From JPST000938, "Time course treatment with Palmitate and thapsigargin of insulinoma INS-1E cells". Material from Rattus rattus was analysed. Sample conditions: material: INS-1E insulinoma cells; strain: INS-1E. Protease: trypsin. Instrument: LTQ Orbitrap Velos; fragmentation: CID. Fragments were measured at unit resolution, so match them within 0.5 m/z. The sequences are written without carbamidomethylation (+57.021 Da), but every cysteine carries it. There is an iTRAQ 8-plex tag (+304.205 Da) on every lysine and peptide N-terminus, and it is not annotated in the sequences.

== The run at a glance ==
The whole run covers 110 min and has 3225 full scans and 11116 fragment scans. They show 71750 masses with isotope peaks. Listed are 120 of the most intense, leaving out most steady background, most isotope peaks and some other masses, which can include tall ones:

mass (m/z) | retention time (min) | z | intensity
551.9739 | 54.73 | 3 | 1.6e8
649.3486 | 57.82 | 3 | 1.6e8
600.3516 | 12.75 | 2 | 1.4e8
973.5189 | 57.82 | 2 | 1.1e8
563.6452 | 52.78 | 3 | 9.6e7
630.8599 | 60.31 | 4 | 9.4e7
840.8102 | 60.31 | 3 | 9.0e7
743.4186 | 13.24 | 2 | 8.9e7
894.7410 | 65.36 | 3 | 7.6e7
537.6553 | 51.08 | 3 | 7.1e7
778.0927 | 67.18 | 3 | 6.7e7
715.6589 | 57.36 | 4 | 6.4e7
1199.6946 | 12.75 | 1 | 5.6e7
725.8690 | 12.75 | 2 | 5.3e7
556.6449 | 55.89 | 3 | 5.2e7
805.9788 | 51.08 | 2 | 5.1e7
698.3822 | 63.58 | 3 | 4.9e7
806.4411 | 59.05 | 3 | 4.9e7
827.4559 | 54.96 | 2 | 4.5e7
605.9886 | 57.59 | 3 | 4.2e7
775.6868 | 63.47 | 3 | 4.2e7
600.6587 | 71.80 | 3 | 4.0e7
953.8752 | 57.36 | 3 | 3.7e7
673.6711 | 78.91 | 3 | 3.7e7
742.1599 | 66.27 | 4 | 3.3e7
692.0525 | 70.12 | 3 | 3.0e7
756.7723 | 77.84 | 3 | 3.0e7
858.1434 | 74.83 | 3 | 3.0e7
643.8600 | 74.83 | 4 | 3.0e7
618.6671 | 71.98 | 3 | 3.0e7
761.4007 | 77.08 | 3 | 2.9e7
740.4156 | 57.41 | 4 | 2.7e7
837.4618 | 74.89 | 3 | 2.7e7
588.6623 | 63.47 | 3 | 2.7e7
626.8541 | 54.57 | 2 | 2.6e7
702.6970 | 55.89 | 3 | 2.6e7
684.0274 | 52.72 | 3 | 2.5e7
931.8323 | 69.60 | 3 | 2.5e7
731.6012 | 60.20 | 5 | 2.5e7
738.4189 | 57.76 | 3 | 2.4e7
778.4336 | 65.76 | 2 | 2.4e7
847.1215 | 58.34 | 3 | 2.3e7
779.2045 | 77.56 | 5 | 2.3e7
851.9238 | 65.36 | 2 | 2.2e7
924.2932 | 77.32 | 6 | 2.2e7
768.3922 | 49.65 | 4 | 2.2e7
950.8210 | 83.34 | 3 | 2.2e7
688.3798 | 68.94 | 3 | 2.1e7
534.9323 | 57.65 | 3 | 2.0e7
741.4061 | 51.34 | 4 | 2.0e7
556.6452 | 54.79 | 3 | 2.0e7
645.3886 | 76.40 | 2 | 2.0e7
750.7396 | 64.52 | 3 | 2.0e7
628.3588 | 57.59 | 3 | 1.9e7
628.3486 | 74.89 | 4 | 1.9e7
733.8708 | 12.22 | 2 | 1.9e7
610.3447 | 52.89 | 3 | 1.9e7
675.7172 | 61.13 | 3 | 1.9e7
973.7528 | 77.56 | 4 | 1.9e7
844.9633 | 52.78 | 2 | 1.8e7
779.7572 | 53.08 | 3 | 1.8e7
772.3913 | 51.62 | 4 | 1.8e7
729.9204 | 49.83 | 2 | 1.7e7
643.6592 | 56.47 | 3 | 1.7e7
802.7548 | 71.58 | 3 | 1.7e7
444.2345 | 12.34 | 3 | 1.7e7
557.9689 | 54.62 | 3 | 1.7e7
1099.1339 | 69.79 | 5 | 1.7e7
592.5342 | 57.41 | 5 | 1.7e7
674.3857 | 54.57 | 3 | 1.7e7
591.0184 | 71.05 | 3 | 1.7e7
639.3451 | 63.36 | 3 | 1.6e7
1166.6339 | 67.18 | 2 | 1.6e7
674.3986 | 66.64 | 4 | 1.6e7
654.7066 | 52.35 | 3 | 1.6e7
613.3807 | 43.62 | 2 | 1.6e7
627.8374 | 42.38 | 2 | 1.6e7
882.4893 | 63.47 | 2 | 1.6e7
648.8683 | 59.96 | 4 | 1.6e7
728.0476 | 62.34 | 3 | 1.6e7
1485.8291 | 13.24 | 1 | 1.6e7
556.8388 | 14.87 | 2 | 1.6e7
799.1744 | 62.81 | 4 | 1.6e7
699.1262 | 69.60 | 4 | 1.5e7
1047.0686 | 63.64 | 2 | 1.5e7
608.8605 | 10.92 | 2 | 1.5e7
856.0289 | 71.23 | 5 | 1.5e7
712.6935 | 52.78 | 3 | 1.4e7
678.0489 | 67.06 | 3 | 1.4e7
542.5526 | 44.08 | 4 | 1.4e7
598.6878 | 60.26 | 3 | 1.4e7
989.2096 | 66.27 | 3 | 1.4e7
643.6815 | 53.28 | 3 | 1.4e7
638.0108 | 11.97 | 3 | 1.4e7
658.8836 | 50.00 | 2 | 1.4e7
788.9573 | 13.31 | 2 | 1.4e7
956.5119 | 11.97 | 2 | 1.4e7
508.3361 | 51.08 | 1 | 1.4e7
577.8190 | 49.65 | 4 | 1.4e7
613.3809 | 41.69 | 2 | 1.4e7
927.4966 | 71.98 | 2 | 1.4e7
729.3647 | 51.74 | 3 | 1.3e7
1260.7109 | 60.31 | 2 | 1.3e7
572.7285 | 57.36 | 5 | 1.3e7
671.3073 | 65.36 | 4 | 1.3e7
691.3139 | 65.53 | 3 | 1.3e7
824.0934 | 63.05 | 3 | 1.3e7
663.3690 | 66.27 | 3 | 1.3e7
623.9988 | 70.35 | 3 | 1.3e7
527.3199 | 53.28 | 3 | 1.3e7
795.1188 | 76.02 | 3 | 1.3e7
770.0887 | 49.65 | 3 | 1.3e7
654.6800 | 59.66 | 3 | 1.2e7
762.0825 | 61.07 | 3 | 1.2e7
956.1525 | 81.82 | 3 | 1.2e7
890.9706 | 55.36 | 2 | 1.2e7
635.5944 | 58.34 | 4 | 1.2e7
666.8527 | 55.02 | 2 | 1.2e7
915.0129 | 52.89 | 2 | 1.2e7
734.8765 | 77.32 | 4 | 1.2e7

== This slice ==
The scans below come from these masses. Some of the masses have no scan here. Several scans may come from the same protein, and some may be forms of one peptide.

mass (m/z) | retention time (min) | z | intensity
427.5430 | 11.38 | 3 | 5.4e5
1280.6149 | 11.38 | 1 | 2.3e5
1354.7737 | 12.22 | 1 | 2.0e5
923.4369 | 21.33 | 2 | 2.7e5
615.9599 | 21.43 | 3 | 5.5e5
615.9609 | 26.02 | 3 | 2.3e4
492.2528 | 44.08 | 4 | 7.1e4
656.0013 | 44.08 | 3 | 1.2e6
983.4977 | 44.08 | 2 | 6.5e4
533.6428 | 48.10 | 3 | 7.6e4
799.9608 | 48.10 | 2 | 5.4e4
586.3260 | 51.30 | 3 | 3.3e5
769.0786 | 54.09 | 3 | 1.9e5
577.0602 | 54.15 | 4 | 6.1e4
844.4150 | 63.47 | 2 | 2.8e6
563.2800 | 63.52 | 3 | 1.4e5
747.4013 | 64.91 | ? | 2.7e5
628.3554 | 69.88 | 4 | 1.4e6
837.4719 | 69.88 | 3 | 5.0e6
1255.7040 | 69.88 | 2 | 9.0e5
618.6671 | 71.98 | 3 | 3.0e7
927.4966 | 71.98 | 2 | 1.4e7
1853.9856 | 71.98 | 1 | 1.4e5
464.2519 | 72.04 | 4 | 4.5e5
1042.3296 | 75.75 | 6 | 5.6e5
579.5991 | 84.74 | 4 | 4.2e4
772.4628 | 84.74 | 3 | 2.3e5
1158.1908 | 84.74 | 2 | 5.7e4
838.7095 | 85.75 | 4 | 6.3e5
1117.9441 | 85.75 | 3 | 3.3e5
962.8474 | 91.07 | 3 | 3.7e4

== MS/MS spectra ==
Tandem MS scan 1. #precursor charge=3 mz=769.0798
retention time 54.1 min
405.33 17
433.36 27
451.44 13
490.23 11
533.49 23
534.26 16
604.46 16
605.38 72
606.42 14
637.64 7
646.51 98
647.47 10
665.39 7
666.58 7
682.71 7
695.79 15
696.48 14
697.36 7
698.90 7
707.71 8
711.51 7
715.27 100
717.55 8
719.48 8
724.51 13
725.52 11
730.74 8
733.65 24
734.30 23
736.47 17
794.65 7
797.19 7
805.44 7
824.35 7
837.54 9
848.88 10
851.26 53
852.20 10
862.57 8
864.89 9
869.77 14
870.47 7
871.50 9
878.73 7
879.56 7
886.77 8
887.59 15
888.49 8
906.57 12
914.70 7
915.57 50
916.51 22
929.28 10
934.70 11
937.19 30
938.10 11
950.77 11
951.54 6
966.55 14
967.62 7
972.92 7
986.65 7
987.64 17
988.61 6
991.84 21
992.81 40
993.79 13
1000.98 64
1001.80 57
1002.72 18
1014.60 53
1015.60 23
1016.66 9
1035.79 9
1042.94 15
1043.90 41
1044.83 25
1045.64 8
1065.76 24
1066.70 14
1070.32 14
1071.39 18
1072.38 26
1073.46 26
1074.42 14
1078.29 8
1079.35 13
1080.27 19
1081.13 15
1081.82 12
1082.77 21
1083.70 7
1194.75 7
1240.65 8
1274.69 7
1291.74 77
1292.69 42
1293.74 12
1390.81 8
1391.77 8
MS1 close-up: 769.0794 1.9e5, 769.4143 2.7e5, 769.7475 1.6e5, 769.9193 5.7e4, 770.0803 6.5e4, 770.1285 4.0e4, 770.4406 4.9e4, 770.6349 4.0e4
Sequence: QGDFYVPEVKETER [0.99]
From: Testis expressed 264 (Tex264, A6I2V0, Rattus norvegicus)
Marked peaks:
y3+ or a1+ 405.33
b1+ 433.36
y6++ 533.49
b3+ 605.38
b3+ 13C 606.42
y8++ 646.51
y11++ 851.26
b10++ 886.77
b5+ 915.57
b5+ 13C 916.51
y13++ 937.19
y5+ 966.55
y5+ 13C 967.62
b12-H2O++ 992.81
b6+ 1014.60
b6+ 13C 1015.60
y6+ 1065.76
y6+ 13C 1066.70
y7+ 1194.75
b8+ 1240.65
y8+ 1291.74
y8+ 13C 1292.69
y9+ 1390.81
y9+ 13C 1391.77

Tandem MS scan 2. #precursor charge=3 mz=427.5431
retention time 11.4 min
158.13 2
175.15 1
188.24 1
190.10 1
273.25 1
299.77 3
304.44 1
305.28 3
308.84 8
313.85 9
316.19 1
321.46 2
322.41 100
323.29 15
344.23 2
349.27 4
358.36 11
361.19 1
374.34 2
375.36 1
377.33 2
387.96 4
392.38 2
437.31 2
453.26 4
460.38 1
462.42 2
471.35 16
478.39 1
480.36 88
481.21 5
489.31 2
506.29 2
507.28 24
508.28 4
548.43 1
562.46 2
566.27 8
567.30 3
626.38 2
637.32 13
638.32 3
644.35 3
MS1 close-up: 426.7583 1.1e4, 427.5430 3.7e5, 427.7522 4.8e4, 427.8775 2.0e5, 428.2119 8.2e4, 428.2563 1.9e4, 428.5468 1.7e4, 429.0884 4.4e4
Sequence: SDHAEDFR [0.99]
From: Peroxiredoxin-2 (Prdx2, P35704, Rattus norvegicus)
Marked peaks:
y2-NH3+ 305.28
b3-H2O++ 313.85
y2+ 322.41
b4-H2O++ 349.27
b4++ 358.36
y6++ 387.96
y3+ 437.31
b6-H2O++ 471.35
b6++ 480.36
b2+ 507.28
b2+ 13C 508.28
y4+ 566.27
y4+ 13C 567.30
y5+ 637.32
y5+ 13C 638.32
b3+ 644.35

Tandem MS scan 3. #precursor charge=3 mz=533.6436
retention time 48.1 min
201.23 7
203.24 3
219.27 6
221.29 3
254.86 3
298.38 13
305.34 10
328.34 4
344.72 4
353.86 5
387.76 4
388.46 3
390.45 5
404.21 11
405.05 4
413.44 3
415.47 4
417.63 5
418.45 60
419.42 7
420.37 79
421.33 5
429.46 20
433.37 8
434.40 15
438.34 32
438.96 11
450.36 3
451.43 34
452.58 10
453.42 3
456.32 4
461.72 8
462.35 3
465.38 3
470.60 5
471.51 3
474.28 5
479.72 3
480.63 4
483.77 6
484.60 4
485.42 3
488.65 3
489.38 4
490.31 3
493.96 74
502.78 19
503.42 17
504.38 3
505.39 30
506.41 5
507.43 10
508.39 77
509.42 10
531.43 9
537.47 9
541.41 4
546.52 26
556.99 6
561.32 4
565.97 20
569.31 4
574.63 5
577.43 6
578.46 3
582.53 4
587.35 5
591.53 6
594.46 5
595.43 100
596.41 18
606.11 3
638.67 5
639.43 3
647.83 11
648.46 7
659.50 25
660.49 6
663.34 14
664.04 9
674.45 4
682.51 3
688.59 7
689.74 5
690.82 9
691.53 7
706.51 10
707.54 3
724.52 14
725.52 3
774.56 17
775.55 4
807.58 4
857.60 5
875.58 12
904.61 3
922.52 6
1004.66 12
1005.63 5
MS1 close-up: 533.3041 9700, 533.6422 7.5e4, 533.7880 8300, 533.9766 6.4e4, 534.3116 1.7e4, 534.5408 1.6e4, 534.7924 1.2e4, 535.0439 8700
Sequence: LLQDTESGK [0.99]
From: Calcineurin-binding protein cabin-1 (Cabin1, O88480, Rattus norvegicus)
Marked peaks:
y3++ 298.38
b1+ 418.45
b1+ 13C 419.42
b5-H2O++ 429.46
y1-H2O+ 433.37
y1-NH3+ 434.40
b5++ 438.34
y1+ 451.43
y1+ 13C 452.58
b6-H2O++ 493.96
b6++ 502.78
a2+ 503.42
y2+ 508.39
y2+ 13C 509.42
b2+ 531.43
b7-H2O++ 537.47
b7++ 546.52
b8-H2O++ 565.97
y3-H2O+ 577.43
y3+ 595.43
y3+ 13C 596.41
b3+ 659.50
b3+ 13C 660.49
y4-H2O+ 706.51
y4-H2O+ 13C 707.54
y4+ 724.52
y4+ 13C 725.52
b4+ 774.56
b4+ 13C 775.55
b5+ 875.58
b6+ 1004.66
b6+ 13C 1005.63

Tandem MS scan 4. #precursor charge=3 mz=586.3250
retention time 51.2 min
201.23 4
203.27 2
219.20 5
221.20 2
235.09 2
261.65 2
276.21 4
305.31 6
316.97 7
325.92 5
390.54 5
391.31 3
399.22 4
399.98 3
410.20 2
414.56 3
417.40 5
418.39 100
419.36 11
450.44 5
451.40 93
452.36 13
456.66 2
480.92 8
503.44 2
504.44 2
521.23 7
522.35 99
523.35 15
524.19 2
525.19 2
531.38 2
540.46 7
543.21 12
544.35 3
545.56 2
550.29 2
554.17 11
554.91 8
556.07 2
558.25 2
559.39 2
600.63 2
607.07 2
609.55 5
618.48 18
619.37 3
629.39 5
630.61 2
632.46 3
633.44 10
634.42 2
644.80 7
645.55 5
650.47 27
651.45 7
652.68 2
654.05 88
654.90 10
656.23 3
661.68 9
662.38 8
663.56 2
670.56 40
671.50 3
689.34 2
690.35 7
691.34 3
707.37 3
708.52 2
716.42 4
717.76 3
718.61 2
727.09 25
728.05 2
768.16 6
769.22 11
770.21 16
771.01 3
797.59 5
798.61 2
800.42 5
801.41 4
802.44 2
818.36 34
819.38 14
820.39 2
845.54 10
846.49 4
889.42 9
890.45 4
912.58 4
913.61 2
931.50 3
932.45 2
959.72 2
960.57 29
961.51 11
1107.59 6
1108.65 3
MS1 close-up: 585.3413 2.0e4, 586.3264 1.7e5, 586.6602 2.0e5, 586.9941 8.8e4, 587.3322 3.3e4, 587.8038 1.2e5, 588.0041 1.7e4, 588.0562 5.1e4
Sequence: LPNSEDFQAK [0.99]
From: Similar to UV radiation resistance associated, isoform CRA_d (Uvrag, A6I6F4, Rattus norvegicus)
Marked peaks:
b1+ 418.39
b1+ 13C 419.36
y1+ 451.40
y1+ 13C 452.36
b6++ 480.92
y2-H2O+ 504.44
y2+ 522.35
y2+ 13C 523.35
b7++ 554.17
b8++ 618.48
b3+ 629.39
y3-H2O+ 632.46
y3-NH3+ 633.44
y3-NH3+ 13C 634.42
y3+ 650.47
y3+ 13C 651.45
b9++ 654.05
y9++ 670.56
b4+ 716.42
y4+ 797.59
y4+ 13C 798.61
b5+ 845.54
b5+ 13C 846.49
y5+ 912.58
y5+ 13C 913.61
b6+ 960.57
b6+ 13C 961.51
b7+ 1107.59
b7+ 13C 1108.65

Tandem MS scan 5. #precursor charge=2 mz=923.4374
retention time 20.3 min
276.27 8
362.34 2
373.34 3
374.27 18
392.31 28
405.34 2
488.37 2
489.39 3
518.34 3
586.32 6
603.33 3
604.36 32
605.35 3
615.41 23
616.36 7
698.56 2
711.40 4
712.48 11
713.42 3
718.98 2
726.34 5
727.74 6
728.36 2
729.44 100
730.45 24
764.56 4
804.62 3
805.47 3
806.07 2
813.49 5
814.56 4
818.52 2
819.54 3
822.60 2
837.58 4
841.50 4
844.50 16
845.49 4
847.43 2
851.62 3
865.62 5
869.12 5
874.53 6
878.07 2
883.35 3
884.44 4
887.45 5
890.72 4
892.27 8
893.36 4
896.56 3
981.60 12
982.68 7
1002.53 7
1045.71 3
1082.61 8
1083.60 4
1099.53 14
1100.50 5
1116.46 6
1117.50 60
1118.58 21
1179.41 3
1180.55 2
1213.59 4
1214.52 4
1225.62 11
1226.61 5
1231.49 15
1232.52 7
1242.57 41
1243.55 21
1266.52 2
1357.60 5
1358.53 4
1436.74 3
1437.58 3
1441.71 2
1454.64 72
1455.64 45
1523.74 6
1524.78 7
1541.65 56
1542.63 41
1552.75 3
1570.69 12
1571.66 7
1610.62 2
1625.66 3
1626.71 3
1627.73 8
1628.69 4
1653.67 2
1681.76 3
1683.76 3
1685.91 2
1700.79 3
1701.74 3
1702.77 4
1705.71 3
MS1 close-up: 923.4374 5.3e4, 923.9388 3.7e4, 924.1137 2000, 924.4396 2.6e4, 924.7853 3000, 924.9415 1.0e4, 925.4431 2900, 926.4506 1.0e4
Sequence: SPDCTHDNPLETR [0.99]
From: Sodium/potassium-transporting ATPase subunit alpha-3 (Atp1a3, P06687, Rattus norvegicus)
Marked peaks:
y2+ 276.27
b1+ 392.31
y3+ 405.34
b2+ 489.39
y4+ 518.34
b3-H2O+ 586.32
b3+ 604.36
b3+ 13C 605.35
y5+ 615.41
y5+ 13C 616.36
y6-H2O+ 711.40
y6-NH3+ or b10-H2O++ 712.48
y6+ 729.44
y6+ 13C 730.45
y7+ 844.50
y7+ 13C 845.49
b5-H2O+ 847.43
y8+ 981.60
y8+ 13C 982.68
b6+ 1002.53
y9+ 1082.61
y9+ 13C 1083.60
b7-H2O+ 1099.53
b7-H2O+ 13C 1100.50
b7+ 1117.50
b7+ 13C 1118.58
b8-H2O+ 1213.59
b8-NH3+ 1214.52
y10-NH3+ 1225.62
y10-NH3+ 13C 1226.61
b8+ 1231.49
b8+ 13C 1232.52
y10+ 1242.57
y10+ 13C 1243.55
y11+ 1357.60
y11+ 13C 1358.53
y12-H2O+ 1436.74
b10+ 1441.71
y12+ 1454.64
y12+ 13C 1455.64
b11-H2O+ 1552.75
b11+ 1570.69
b11+ 13C 1571.66

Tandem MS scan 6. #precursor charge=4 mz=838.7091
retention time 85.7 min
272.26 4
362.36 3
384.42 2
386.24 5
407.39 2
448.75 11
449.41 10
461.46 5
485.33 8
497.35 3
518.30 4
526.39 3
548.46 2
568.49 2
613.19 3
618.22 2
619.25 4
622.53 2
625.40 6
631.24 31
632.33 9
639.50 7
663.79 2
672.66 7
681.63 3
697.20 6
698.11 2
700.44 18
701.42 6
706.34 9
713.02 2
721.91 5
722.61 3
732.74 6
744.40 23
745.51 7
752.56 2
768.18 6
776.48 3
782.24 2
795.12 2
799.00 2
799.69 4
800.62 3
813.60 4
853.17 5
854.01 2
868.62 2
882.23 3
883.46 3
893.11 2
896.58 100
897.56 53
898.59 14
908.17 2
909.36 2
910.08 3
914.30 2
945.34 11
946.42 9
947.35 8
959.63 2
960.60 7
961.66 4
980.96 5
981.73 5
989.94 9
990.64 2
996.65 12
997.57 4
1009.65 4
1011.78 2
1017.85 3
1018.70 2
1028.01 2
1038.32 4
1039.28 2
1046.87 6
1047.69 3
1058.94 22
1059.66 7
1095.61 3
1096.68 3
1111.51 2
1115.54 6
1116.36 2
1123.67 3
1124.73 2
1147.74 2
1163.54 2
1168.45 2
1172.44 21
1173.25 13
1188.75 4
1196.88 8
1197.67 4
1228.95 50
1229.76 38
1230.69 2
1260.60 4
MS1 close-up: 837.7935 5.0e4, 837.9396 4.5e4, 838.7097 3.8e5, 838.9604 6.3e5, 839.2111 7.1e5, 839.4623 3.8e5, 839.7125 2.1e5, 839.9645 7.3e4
Sequence: GVGIISEGNETVEDIAARLNIPVSQVNPR [0.99]
From: Sodium/potassium-transporting ATPase subunit alpha-3 (Atp1a3, P06687, Rattus norvegicus) (or a close relative)
Marked peaks:
y2+ 272.26
b1+ 362.36
y3+ 386.24
y8++ 448.75
b2+ 461.46
y4+ 485.33
b3+ 518.30
y6+ 700.44
y6+ 13C 701.42
b5+ 744.40
b5+ 13C 745.51
b6-H2O+ 813.60
y8+ 896.58
y8+ 13C 897.56
b16++ 945.34
b7+ 960.60
b7+ 13C 961.66
y9+ 1009.65
b18++ 1058.94
y10+ 1123.67
y10+ 13C 1124.73
b20++ 1172.44
b21++ 1228.95
b10+ 1260.60

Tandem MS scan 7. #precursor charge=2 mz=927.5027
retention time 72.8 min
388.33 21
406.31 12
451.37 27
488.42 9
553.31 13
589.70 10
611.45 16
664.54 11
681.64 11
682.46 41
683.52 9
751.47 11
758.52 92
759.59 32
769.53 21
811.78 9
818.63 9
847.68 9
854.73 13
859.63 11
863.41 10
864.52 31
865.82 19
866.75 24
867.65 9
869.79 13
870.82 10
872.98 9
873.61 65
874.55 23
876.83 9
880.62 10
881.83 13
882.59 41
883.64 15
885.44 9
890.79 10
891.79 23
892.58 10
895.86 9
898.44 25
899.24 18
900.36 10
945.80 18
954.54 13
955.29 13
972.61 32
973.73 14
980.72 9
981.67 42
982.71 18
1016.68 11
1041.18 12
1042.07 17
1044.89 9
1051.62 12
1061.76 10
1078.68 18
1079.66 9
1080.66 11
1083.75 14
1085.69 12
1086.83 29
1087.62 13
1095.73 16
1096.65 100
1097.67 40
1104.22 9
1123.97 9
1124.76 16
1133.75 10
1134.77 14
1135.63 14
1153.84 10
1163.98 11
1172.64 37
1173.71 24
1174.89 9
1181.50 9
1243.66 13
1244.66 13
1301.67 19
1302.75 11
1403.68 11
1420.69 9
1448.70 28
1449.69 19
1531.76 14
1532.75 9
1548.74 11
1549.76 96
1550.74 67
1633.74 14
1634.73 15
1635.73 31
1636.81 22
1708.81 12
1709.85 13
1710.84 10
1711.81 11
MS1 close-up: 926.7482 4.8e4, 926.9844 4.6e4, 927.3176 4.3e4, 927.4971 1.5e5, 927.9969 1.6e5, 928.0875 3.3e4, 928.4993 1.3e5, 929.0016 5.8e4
Sequence: TFESLVDFCK [0.99]
From: Hydroxyacyl-coenzyme A dehydrogenase, mitochondrial (Hadh, Q9WVK7, Rattus norvegicus)
Marked peaks:
b1+ 406.31
y1+ 451.37
b2+ 553.31
y2+ 611.45
b3-H2O+ 664.54
b3+ 682.46
b3+ 13C 683.52
b4-H2O+ 751.47
y3+ 758.52
y3+ 13C 759.59
b4+ 769.53
b5-H2O+ 864.52
y4+ 873.61
y4+ 13C 874.55
b5+ 882.59
b5+ 13C 883.64
y5-H2O+ 954.54
y5+ 972.61
y5+ 13C 973.73
b6+ 981.67
b6+ 13C 982.71
b7-H2O+ 1078.68
b7-H2O+ 13C 1079.66
y6+ 1085.69
b7+ 1096.65
b7+ 13C 1097.67
y7+ 1172.64
y7+ 13C 1173.71
b8+ 1243.66
b8+ 13C 1244.66
y8+ 1301.67
y8+ 13C 1302.75
b9+ 1403.68
y9+ 1448.70
y9+ 13C 1449.69

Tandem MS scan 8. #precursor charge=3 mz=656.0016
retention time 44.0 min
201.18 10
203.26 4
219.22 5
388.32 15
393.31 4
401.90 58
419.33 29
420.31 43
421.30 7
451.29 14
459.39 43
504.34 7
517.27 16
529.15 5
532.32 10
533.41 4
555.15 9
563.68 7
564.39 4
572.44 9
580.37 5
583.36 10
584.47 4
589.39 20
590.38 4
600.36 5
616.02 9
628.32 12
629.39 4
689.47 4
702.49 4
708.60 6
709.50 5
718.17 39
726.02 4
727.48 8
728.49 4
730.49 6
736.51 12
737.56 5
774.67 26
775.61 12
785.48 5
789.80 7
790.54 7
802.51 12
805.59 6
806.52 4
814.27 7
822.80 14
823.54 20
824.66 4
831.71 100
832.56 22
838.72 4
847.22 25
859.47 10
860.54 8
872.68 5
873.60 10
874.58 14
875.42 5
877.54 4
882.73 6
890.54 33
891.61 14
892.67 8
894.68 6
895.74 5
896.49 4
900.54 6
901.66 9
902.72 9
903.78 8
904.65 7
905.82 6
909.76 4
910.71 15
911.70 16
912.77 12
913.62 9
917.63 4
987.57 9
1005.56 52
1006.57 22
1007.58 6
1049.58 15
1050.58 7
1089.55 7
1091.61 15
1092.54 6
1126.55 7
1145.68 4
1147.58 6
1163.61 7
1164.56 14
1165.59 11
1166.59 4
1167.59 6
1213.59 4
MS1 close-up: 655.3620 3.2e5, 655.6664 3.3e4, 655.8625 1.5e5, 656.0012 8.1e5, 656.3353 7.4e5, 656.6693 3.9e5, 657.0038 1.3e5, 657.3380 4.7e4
Sequence: NLGFSPEDREENVR [0.99]
From: Bifunctional 3'-phosphoadenosine 5'-phosphosulfate synthase 1 (Papss1, A0A0G2K0L0, Rattus norvegicus)
Marked peaks:
y3+ 388.32
y6++ 401.90
b1+ 419.33
y7++ 459.39
a2+ 504.34
y4+ 517.27
b2+ 532.32
b2+ 13C 533.41
y9++ 572.44
b3+ 589.39
b3+ 13C 590.38
y10++ 616.02
y5-H2O+ 628.32
y11++ 689.47
y12++ 718.17
b4+ 736.51
b4+ 13C 737.56
y13++ 774.67
y6+ 802.51
b5+ 823.54
b5+ 13C 824.66
b12++ 847.22
b7+ 1049.58
b7+ 13C 1050.58
y9-NH3+ 1126.55
b8-NH3+ 1147.58
b8+ 1164.56
b8+ 13C 1165.59
y10-NH3+ 1213.59

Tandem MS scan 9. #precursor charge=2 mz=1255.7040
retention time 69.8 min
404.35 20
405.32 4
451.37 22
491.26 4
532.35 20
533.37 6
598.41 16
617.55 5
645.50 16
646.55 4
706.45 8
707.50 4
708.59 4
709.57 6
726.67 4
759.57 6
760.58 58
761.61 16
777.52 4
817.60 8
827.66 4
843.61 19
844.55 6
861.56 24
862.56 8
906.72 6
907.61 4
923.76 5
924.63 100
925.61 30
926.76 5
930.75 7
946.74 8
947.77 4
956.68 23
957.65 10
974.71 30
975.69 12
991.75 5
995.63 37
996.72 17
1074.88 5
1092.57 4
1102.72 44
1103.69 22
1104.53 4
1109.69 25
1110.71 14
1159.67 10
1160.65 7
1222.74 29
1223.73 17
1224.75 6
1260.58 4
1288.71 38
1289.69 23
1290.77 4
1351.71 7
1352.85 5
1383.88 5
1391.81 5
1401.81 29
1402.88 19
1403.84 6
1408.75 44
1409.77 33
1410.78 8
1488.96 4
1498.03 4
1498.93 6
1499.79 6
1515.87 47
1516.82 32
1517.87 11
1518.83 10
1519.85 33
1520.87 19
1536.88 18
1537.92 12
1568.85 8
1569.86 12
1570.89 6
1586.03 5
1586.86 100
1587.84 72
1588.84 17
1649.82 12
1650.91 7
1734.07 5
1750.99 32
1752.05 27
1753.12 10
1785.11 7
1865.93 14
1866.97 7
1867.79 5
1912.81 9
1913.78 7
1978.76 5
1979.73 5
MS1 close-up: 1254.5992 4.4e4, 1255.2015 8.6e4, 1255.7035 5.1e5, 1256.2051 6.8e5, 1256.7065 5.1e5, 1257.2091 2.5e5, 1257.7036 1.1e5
Sequence: VQLDTIQGELNAPTQFK [0.99]
From: Nuclear pore complex protein Nup54 (Nup54, P70582, Rattus norvegicus)
Marked peaks:
b1+ 404.35
b1+ 13C 405.32
y1+ 451.37
b2+ 532.35
b2+ 13C 533.37
y2+ 598.41
a3+ 617.55
b3+ 645.50
b3+ 13C 646.55
b4+ 760.58
b4+ 13C 761.61
y4+ 827.66
b5-H2O+ 843.61
b5+ 861.56
b5+ 13C 862.56
y5+ 924.63
y5+ 13C 925.61
b6-H2O+ 956.68
b6+ 974.71
b6+ 13C 975.69
y6+ 995.63
y6+ 13C 996.72
y7-NH3+ 1092.57
b7+ 1102.72
b7+ 13C 1103.69
y7+ 1109.69
y7+ 13C 1110.71
b8+ 1159.67
b8+ 13C 1160.65
y8+ 1222.74
y8+ 13C 1223.73
b9+ 1288.71
b9+ 13C 1289.69
y9+ 1351.71
y9+ 13C 1352.85
b10-H2O+ 1383.88
y10-NH3+ 1391.81
b10+ 1401.81
b10+ 13C 1402.88
y10+ 1408.75
y10+ 13C 1409.77
b11-NH3+ 1498.93
b11-NH3+ 13C 1499.79
b11+ 1515.87
b11+ 13C 1516.82
y11-NH3+ 1519.85
y11-NH3+ 13C 1520.87
y11+ 1536.88
y11+ 13C 1537.92
b12-H2O+ 1568.85
b12-NH3+ 1569.86
b12-NH3+ 13C 1570.89
b12+ 1586.86
b12+ 13C 1587.84
y12+ 1649.82
y12+ 13C 1650.91
y13-NH3+ 1734.07
y13+ 1750.99
y13+ 13C 1752.05
b14+ 1785.11
y14+ 1865.93
y14+ 13C 1866.97

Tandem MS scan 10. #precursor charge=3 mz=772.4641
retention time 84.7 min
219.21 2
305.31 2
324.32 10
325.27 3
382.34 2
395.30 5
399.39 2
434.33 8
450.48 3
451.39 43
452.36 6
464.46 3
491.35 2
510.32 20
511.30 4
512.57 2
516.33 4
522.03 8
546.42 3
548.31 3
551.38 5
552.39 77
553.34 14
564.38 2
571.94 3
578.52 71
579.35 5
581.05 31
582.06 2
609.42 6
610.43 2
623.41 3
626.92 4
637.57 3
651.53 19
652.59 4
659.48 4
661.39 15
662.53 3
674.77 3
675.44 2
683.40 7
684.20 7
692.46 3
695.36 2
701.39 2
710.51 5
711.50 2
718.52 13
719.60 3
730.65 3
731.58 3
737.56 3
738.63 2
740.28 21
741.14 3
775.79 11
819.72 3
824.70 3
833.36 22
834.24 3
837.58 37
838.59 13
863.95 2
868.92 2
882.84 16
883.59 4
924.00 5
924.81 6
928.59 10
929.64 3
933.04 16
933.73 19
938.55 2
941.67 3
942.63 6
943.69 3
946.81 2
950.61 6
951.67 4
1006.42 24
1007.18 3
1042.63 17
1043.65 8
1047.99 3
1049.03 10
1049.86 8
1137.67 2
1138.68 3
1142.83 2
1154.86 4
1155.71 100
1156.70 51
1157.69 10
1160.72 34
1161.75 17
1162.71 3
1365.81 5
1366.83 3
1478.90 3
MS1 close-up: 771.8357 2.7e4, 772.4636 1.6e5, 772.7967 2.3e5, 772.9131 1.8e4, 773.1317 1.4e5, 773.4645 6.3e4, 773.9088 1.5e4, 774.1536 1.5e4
Sequence: EGGLGPLNIPLLADVTK [0.99]
From: Peroxiredoxin-2 (Prdx2, P35704, Rattus norvegicus)
Marked peaks:
y1+ 451.39
y1+ 13C 452.36
b2+ 491.35
b8++ 522.03
b3+ 548.31
y2+ 552.39
y2+ 13C 553.34
b9++ 578.52
y8++ 581.05
b10++ 626.92
y9++ 637.57
y3+ 651.53
y3+ 13C 652.59
b4+ 661.39
b4+ 13C 662.53
b5+ 718.52
b5+ 13C 719.60
b12++ 740.28
b13++ 775.79
b14++ 833.36
y5+ 837.58
y5+ 13C 838.59
b15++ 882.84
b7+ 928.59
b7+ 13C 929.64
b16++ 933.04
y16++ 941.67
y6+ 950.61
y6+ 13C 951.67
b8+ 1042.63
b8+ 13C 1043.65
b9-H2O+ 1137.67
b9-NH3+ 1138.68
b9+ 1155.71
b9+ 13C 1156.70
y8+ 1160.72
y8+ 13C 1161.75
b11+ 1365.81
b11+ 13C 1366.83
b12+ 1478.90

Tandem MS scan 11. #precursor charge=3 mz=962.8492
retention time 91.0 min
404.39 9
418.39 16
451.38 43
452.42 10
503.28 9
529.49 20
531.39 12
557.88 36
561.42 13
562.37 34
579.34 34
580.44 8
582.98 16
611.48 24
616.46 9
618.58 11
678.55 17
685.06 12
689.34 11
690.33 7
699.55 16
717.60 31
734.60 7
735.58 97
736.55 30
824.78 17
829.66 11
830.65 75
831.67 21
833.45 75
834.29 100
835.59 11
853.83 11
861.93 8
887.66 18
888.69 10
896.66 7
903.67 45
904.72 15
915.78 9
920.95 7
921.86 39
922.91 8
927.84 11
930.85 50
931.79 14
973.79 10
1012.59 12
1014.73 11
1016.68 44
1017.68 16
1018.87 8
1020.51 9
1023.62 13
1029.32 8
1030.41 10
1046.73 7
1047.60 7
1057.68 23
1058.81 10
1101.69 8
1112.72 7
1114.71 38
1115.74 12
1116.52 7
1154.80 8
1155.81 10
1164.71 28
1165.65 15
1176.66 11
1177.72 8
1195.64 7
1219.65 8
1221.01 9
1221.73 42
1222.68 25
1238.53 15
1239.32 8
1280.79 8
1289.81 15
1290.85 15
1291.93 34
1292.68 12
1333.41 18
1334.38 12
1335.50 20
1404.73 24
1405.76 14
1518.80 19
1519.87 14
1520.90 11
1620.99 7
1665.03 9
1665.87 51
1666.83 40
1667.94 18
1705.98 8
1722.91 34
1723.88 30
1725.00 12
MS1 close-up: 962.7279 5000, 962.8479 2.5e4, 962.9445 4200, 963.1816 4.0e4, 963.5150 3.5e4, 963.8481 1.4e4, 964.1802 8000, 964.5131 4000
Sequence: SRLPSYDVIGDASGEVEAREK [0.70]
From: Katanin interacting protein (Katnip, F1LX85, Rattus norvegicus), if the peptide is right
Marked peaks:
y4++ 404.39
y1+ 451.38
y1+ 13C 452.42
b2-NH3+ 531.39
b7++ or y2-H2O+ 562.37
y2+ 580.44
y8++ 611.48
y3+ 736.55
b14++ 861.93
y16-H2O++ 1012.59
y7+ 1164.71
y7+ 13C 1165.65
y8+ 1221.73
y13+ 1665.03
b13+ 1665.87
b13+ 13C 1666.83
b14+ 1722.91
b14+ 13C 1723.88

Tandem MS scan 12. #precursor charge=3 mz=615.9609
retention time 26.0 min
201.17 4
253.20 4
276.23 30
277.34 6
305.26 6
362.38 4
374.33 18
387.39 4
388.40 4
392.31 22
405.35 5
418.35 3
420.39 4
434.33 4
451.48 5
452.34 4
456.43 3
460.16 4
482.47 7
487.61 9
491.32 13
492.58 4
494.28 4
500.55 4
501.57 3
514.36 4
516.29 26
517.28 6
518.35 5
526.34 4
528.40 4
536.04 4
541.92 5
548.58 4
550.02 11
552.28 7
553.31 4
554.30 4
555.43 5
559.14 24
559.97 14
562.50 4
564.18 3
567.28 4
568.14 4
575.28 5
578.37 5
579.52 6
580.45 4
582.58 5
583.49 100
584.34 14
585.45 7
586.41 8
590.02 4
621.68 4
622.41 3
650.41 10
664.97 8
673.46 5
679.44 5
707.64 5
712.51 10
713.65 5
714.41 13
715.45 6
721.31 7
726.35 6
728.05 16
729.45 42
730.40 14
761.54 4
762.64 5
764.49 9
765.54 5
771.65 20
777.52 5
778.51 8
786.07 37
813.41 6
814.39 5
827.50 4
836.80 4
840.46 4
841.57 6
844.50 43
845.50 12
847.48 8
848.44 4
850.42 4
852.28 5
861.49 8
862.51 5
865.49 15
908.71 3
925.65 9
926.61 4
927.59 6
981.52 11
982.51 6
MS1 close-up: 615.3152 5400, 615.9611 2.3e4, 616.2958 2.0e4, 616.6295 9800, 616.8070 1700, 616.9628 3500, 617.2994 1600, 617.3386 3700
Same neutral mass as scan 5, in a different charge state, but 6 min later. The peaks in common include scan 5's b1+, y2+, y3+, y6+, y7+ and y8+.
Sequence: SPDCTHDNPLETR [0.99]
From: Sodium/potassium-transporting ATPase subunit alpha-3 (Atp1a3, P06687, Rattus norvegicus)
Marked peaks:
y2+ 276.23
b1+ 392.31
y3+ 405.35
y8++ 491.32
b7++ 559.14
b3-H2O+ 586.41
b10-H2O++ or y6-NH3+ 712.51
y12++ 728.05
y6+ 729.45
y6+ 13C 730.40
b4+ 764.49
b4+ 13C 765.54
b11++ 786.07
y7+ 844.50
y7+ 13C 845.50
b5-H2O+ 847.48
b5-H2O+ 13C 848.44
b5+ 865.49
y8+ 981.52
y8+ 13C 982.51

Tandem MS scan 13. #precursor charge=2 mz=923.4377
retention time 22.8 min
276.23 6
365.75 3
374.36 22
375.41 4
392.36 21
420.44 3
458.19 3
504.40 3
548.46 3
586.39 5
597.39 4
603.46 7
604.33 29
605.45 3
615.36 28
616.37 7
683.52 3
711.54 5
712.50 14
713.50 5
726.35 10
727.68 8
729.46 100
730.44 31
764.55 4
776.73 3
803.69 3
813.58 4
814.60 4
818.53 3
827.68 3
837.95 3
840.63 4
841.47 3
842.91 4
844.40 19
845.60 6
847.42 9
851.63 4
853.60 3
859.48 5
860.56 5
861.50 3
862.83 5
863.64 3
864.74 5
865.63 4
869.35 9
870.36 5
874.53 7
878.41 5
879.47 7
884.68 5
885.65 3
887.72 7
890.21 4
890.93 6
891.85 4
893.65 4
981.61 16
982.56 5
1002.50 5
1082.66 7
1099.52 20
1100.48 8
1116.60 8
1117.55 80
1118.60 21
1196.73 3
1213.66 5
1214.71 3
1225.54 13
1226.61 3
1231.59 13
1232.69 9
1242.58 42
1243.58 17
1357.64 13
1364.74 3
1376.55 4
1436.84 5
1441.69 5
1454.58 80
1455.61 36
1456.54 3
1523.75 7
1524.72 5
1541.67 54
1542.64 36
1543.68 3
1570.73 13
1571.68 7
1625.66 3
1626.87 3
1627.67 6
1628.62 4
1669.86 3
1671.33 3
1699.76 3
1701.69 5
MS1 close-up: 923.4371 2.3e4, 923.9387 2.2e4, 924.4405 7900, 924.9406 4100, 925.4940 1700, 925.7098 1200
The same neutral mass as scan 12, at another charge, but 3 min earlier. The peaks in common include scan 12's b1+, y2+, y6+, y7+, y8+ and y12++.
Sequence: SPDCTHDNPLETR [0.99]
From: Sodium/potassium-transporting ATPase subunit alpha-3 (Atp1a3, P06687, Rattus norvegicus)
Marked peaks:
y2+ 276.23
b1+ 392.36
b3-H2O+ 586.39
y5-H2O+ 597.39
b3+ 604.33
b3+ 13C 605.45
y5+ 615.36
y5+ 13C 616.37
b10-H2O++ or y6-NH3+ 712.50
y12++ 727.68
y6+ 729.46
y6+ 13C 730.44
y7+ 844.40
b5-H2O+ 847.42
y8+ 981.61
y8+ 13C 982.56
b6+ 1002.50
y9+ 1082.66
b7-H2O+ 1099.52
b7-H2O+ 13C 1100.48
b7+ 1117.55
b7+ 13C 1118.60
y10-NH3+ 1225.54
y10-NH3+ 13C 1226.61
b8+ 1231.59
b8+ 13C 1232.69
y10+ 1242.58
y10+ 13C 1243.58
y11+ 1357.64
b10+ 1441.69
y12+ 1454.58
y12+ 13C 1455.61
b11+ 1570.73
b11+ 13C 1571.68

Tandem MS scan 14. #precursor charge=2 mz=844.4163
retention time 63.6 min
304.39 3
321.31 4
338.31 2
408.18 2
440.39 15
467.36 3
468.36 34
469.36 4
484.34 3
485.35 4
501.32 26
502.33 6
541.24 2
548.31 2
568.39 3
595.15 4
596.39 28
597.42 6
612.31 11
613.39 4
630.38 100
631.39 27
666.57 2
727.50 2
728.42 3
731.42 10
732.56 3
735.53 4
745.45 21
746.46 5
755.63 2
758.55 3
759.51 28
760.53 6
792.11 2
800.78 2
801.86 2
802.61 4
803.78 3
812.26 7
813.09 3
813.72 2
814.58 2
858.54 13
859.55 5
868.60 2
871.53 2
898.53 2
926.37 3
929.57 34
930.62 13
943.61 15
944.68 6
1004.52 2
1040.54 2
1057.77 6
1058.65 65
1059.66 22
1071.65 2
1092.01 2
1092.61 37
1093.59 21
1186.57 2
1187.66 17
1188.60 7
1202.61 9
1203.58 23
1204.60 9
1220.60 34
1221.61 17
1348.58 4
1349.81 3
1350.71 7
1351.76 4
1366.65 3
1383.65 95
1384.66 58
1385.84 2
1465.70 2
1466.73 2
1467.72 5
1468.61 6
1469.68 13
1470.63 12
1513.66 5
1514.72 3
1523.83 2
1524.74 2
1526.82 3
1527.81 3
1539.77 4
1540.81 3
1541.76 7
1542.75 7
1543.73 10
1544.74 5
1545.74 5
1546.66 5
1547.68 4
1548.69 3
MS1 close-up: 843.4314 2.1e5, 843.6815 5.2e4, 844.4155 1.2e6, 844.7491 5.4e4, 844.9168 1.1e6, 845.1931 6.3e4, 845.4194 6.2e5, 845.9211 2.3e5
Sequence: YQYAIDEYYR [0.99]
From: Family with sequence similarity 177, member A1 (Fam177a1, A0ABK0LN17, Rattus norvegicus)
Marked peaks:
y2-NH3+ 321.31
y2+ 338.31
a1+ 440.39
b1+ 468.36
b1+ 13C 469.36
y3-NH3+ 484.34
y3+ 501.32
y3+ 13C 502.33
a2+ 568.39
b2+ 596.39
b2+ 13C 597.42
y4-H2O+ 612.31
y4+ 630.38
y4+ 13C 631.39
y5-NH3+ 728.42
a3+ 731.42
y5+ 745.45
y5+ 13C 746.46
b3+ 759.51
b3+ 13C 760.53
a4+ 802.61
y6+ 858.54
y6+ 13C 859.55
y7+ 929.57
y7+ 13C 930.62
b5+ 943.61
b5+ 13C 944.68
b6-H2O+ 1040.54
b6+ 1058.65
b6+ 13C 1059.66
y8+ 1092.61
y8+ 13C 1093.59
b7+ 1187.66
b7+ 13C 1188.60
y9-H2O+ 1202.61
y9-NH3+ 1203.58
y9-NH3+ 13C 1204.60
y9+ 1220.60
y9+ 13C 1221.61
b8+ 1350.71
b8+ 13C 1351.76

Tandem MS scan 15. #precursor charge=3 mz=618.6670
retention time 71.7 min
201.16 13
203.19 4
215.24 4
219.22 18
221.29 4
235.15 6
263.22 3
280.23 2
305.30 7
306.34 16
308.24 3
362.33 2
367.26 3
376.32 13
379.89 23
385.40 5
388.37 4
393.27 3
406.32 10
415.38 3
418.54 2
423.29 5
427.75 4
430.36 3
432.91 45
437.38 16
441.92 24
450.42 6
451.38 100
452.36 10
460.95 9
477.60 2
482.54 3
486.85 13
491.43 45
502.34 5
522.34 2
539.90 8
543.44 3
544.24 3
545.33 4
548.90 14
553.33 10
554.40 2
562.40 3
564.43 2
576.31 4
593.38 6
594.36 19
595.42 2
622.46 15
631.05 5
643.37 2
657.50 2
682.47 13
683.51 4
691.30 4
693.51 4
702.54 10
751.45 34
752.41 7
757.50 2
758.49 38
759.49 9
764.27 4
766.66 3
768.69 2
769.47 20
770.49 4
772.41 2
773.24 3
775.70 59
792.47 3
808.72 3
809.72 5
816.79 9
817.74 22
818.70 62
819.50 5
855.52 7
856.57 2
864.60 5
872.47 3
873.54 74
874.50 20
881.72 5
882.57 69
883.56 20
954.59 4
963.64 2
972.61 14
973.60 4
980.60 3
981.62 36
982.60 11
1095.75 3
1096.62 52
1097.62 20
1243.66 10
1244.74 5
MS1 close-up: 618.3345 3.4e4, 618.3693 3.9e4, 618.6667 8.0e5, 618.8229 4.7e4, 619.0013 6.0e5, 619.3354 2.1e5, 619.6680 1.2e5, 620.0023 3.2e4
Same neutral mass as scan 7, in a different charge state. Shared peaks include scan 7's b5+, b6+, b7+, b8+, y1+, y3+, y4+ and y5+.
Sequence: TFESLVDFCK [0.99]
From: Hydroxyacyl-coenzyme A dehydrogenase, mitochondrial (Hadh, Q9WVK7, Rattus norvegicus)
Marked peaks:
y2++ 306.34
y3++ 379.89
b1+ 406.32
b5-H2O++ 432.91
y4++ 437.38
b5++ 441.92
y1+ 451.38
y1+ 13C 452.36
y5++ 486.85
b6++ 491.43
b7-H2O++ 539.90
y6++ 543.44
b7++ 548.90
b2+ 553.33
b2+ 13C 554.40
y2-H2O+ 593.38
y2-NH3+ 594.36
y2-NH3+ 13C 595.42
b8++ 622.46
b3+ 682.47
b3+ 13C 683.51
b9++ 702.54
b4-H2O+ 751.45
b4-H2O+ 13C 752.41
y3+ 758.49
y3+ 13C 759.49
b4+ 769.47
b4+ 13C 770.49
y4-H2O+ 855.52
y4+ 873.54
y4+ 13C 874.50
b5+ 882.57
b5+ 13C 883.56
y5-H2O+ 954.59
b6-H2O+ 963.64
y5+ 972.61
y5+ 13C 973.60
b6+ 981.62
b6+ 13C 982.60
b7+ 1096.62
b7+ 13C 1097.62
b8+ 1243.66
b8+ 13C 1244.74

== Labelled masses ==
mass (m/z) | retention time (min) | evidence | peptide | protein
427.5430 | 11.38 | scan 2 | SDHAEDFR | Prdx2
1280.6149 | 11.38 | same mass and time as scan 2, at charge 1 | SDHAEDFR | Prdx2
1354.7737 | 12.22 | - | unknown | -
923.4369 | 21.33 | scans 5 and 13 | SPDCTHDNPLETR | Atp1a3
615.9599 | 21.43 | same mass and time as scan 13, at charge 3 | SPDCTHDNPLETR | Atp1a3
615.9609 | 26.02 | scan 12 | SPDCTHDNPLETR | Atp1a3
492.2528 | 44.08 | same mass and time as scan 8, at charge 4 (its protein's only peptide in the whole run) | NLGFSPEDREENVR | Papss1 (rests on one peptide)
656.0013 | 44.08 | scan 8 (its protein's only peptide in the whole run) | NLGFSPEDREENVR | Papss1 (rests on one peptide)
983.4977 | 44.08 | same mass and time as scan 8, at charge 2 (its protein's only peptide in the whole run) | NLGFSPEDREENVR | Papss1 (rests on one peptide)
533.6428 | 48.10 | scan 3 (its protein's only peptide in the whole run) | LLQDTESGK | Cabin1 (rests on one peptide)
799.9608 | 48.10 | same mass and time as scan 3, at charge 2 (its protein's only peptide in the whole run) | LLQDTESGK | Cabin1 (rests on one peptide)
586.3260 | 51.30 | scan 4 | LPNSEDFQAK | Uvrag
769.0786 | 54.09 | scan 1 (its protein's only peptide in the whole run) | QGDFYVPEVKETER | Tex264 (rests on one peptide)
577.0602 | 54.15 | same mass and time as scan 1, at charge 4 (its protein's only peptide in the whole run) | QGDFYVPEVKETER | Tex264 (rests on one peptide)
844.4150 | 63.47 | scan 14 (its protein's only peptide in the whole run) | YQYAIDEYYR | Fam177a1 (rests on one peptide)
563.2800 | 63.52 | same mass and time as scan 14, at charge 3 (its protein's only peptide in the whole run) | YQYAIDEYYR | Fam177a1 (rests on one peptide)
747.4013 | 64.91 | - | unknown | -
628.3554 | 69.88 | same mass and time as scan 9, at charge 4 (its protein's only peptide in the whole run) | VQLDTIQGELNAPTQFK | Nup54 (rests on one peptide)
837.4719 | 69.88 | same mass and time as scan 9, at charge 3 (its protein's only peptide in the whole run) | VQLDTIQGELNAPTQFK | Nup54 (rests on one peptide)
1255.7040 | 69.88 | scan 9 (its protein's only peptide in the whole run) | VQLDTIQGELNAPTQFK | Nup54 (rests on one peptide)
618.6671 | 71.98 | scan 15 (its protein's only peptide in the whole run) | TFESLVDFCK | Hadh (rests on one peptide)
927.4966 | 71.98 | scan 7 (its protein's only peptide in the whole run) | TFESLVDFCK | Hadh (rests on one peptide)
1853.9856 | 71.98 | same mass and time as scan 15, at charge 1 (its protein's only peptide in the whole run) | TFESLVDFCK | Hadh (rests on one peptide)
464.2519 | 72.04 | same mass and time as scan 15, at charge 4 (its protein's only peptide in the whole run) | TFESLVDFCK | Hadh (rests on one peptide)
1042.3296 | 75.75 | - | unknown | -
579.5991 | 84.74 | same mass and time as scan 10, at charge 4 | EGGLGPLNIPLLADVTK | Prdx2
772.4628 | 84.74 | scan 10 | EGGLGPLNIPLLADVTK | Prdx2
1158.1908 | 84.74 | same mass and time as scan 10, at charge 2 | EGGLGPLNIPLLADVTK | Prdx2
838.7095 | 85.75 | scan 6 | GVGIISEGNETVEDIAARLNIPVSQVNPR | Atp1a3 (or a close relative)
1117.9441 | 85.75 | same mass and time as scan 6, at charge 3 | GVGIISEGNETVEDIAARLNIPVSQVNPR | Atp1a3 (or a close relative)
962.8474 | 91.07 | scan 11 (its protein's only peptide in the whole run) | SRLPSYDVIGDASGEVEAREK (uncertain) | Katnip, if the peptide is right (rests on one peptide)

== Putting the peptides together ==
- Scans 2 and 10: 2 peptides of Peroxiredoxin-2 (Prdx2, P35704, Rattus norvegicus). These scans cover residues 59-66 and 93-109 of its 198 residues.
- Scans 5, 6, 12 and 13: 2 peptides of Sodium/potassium-transporting ATPase subunit alpha-3 (Atp1a3, P06687, Rattus norvegicus). These scans cover residues 218-230 and 620-648 of its 1013 residues. 1 of the peptides could also come from a close relative.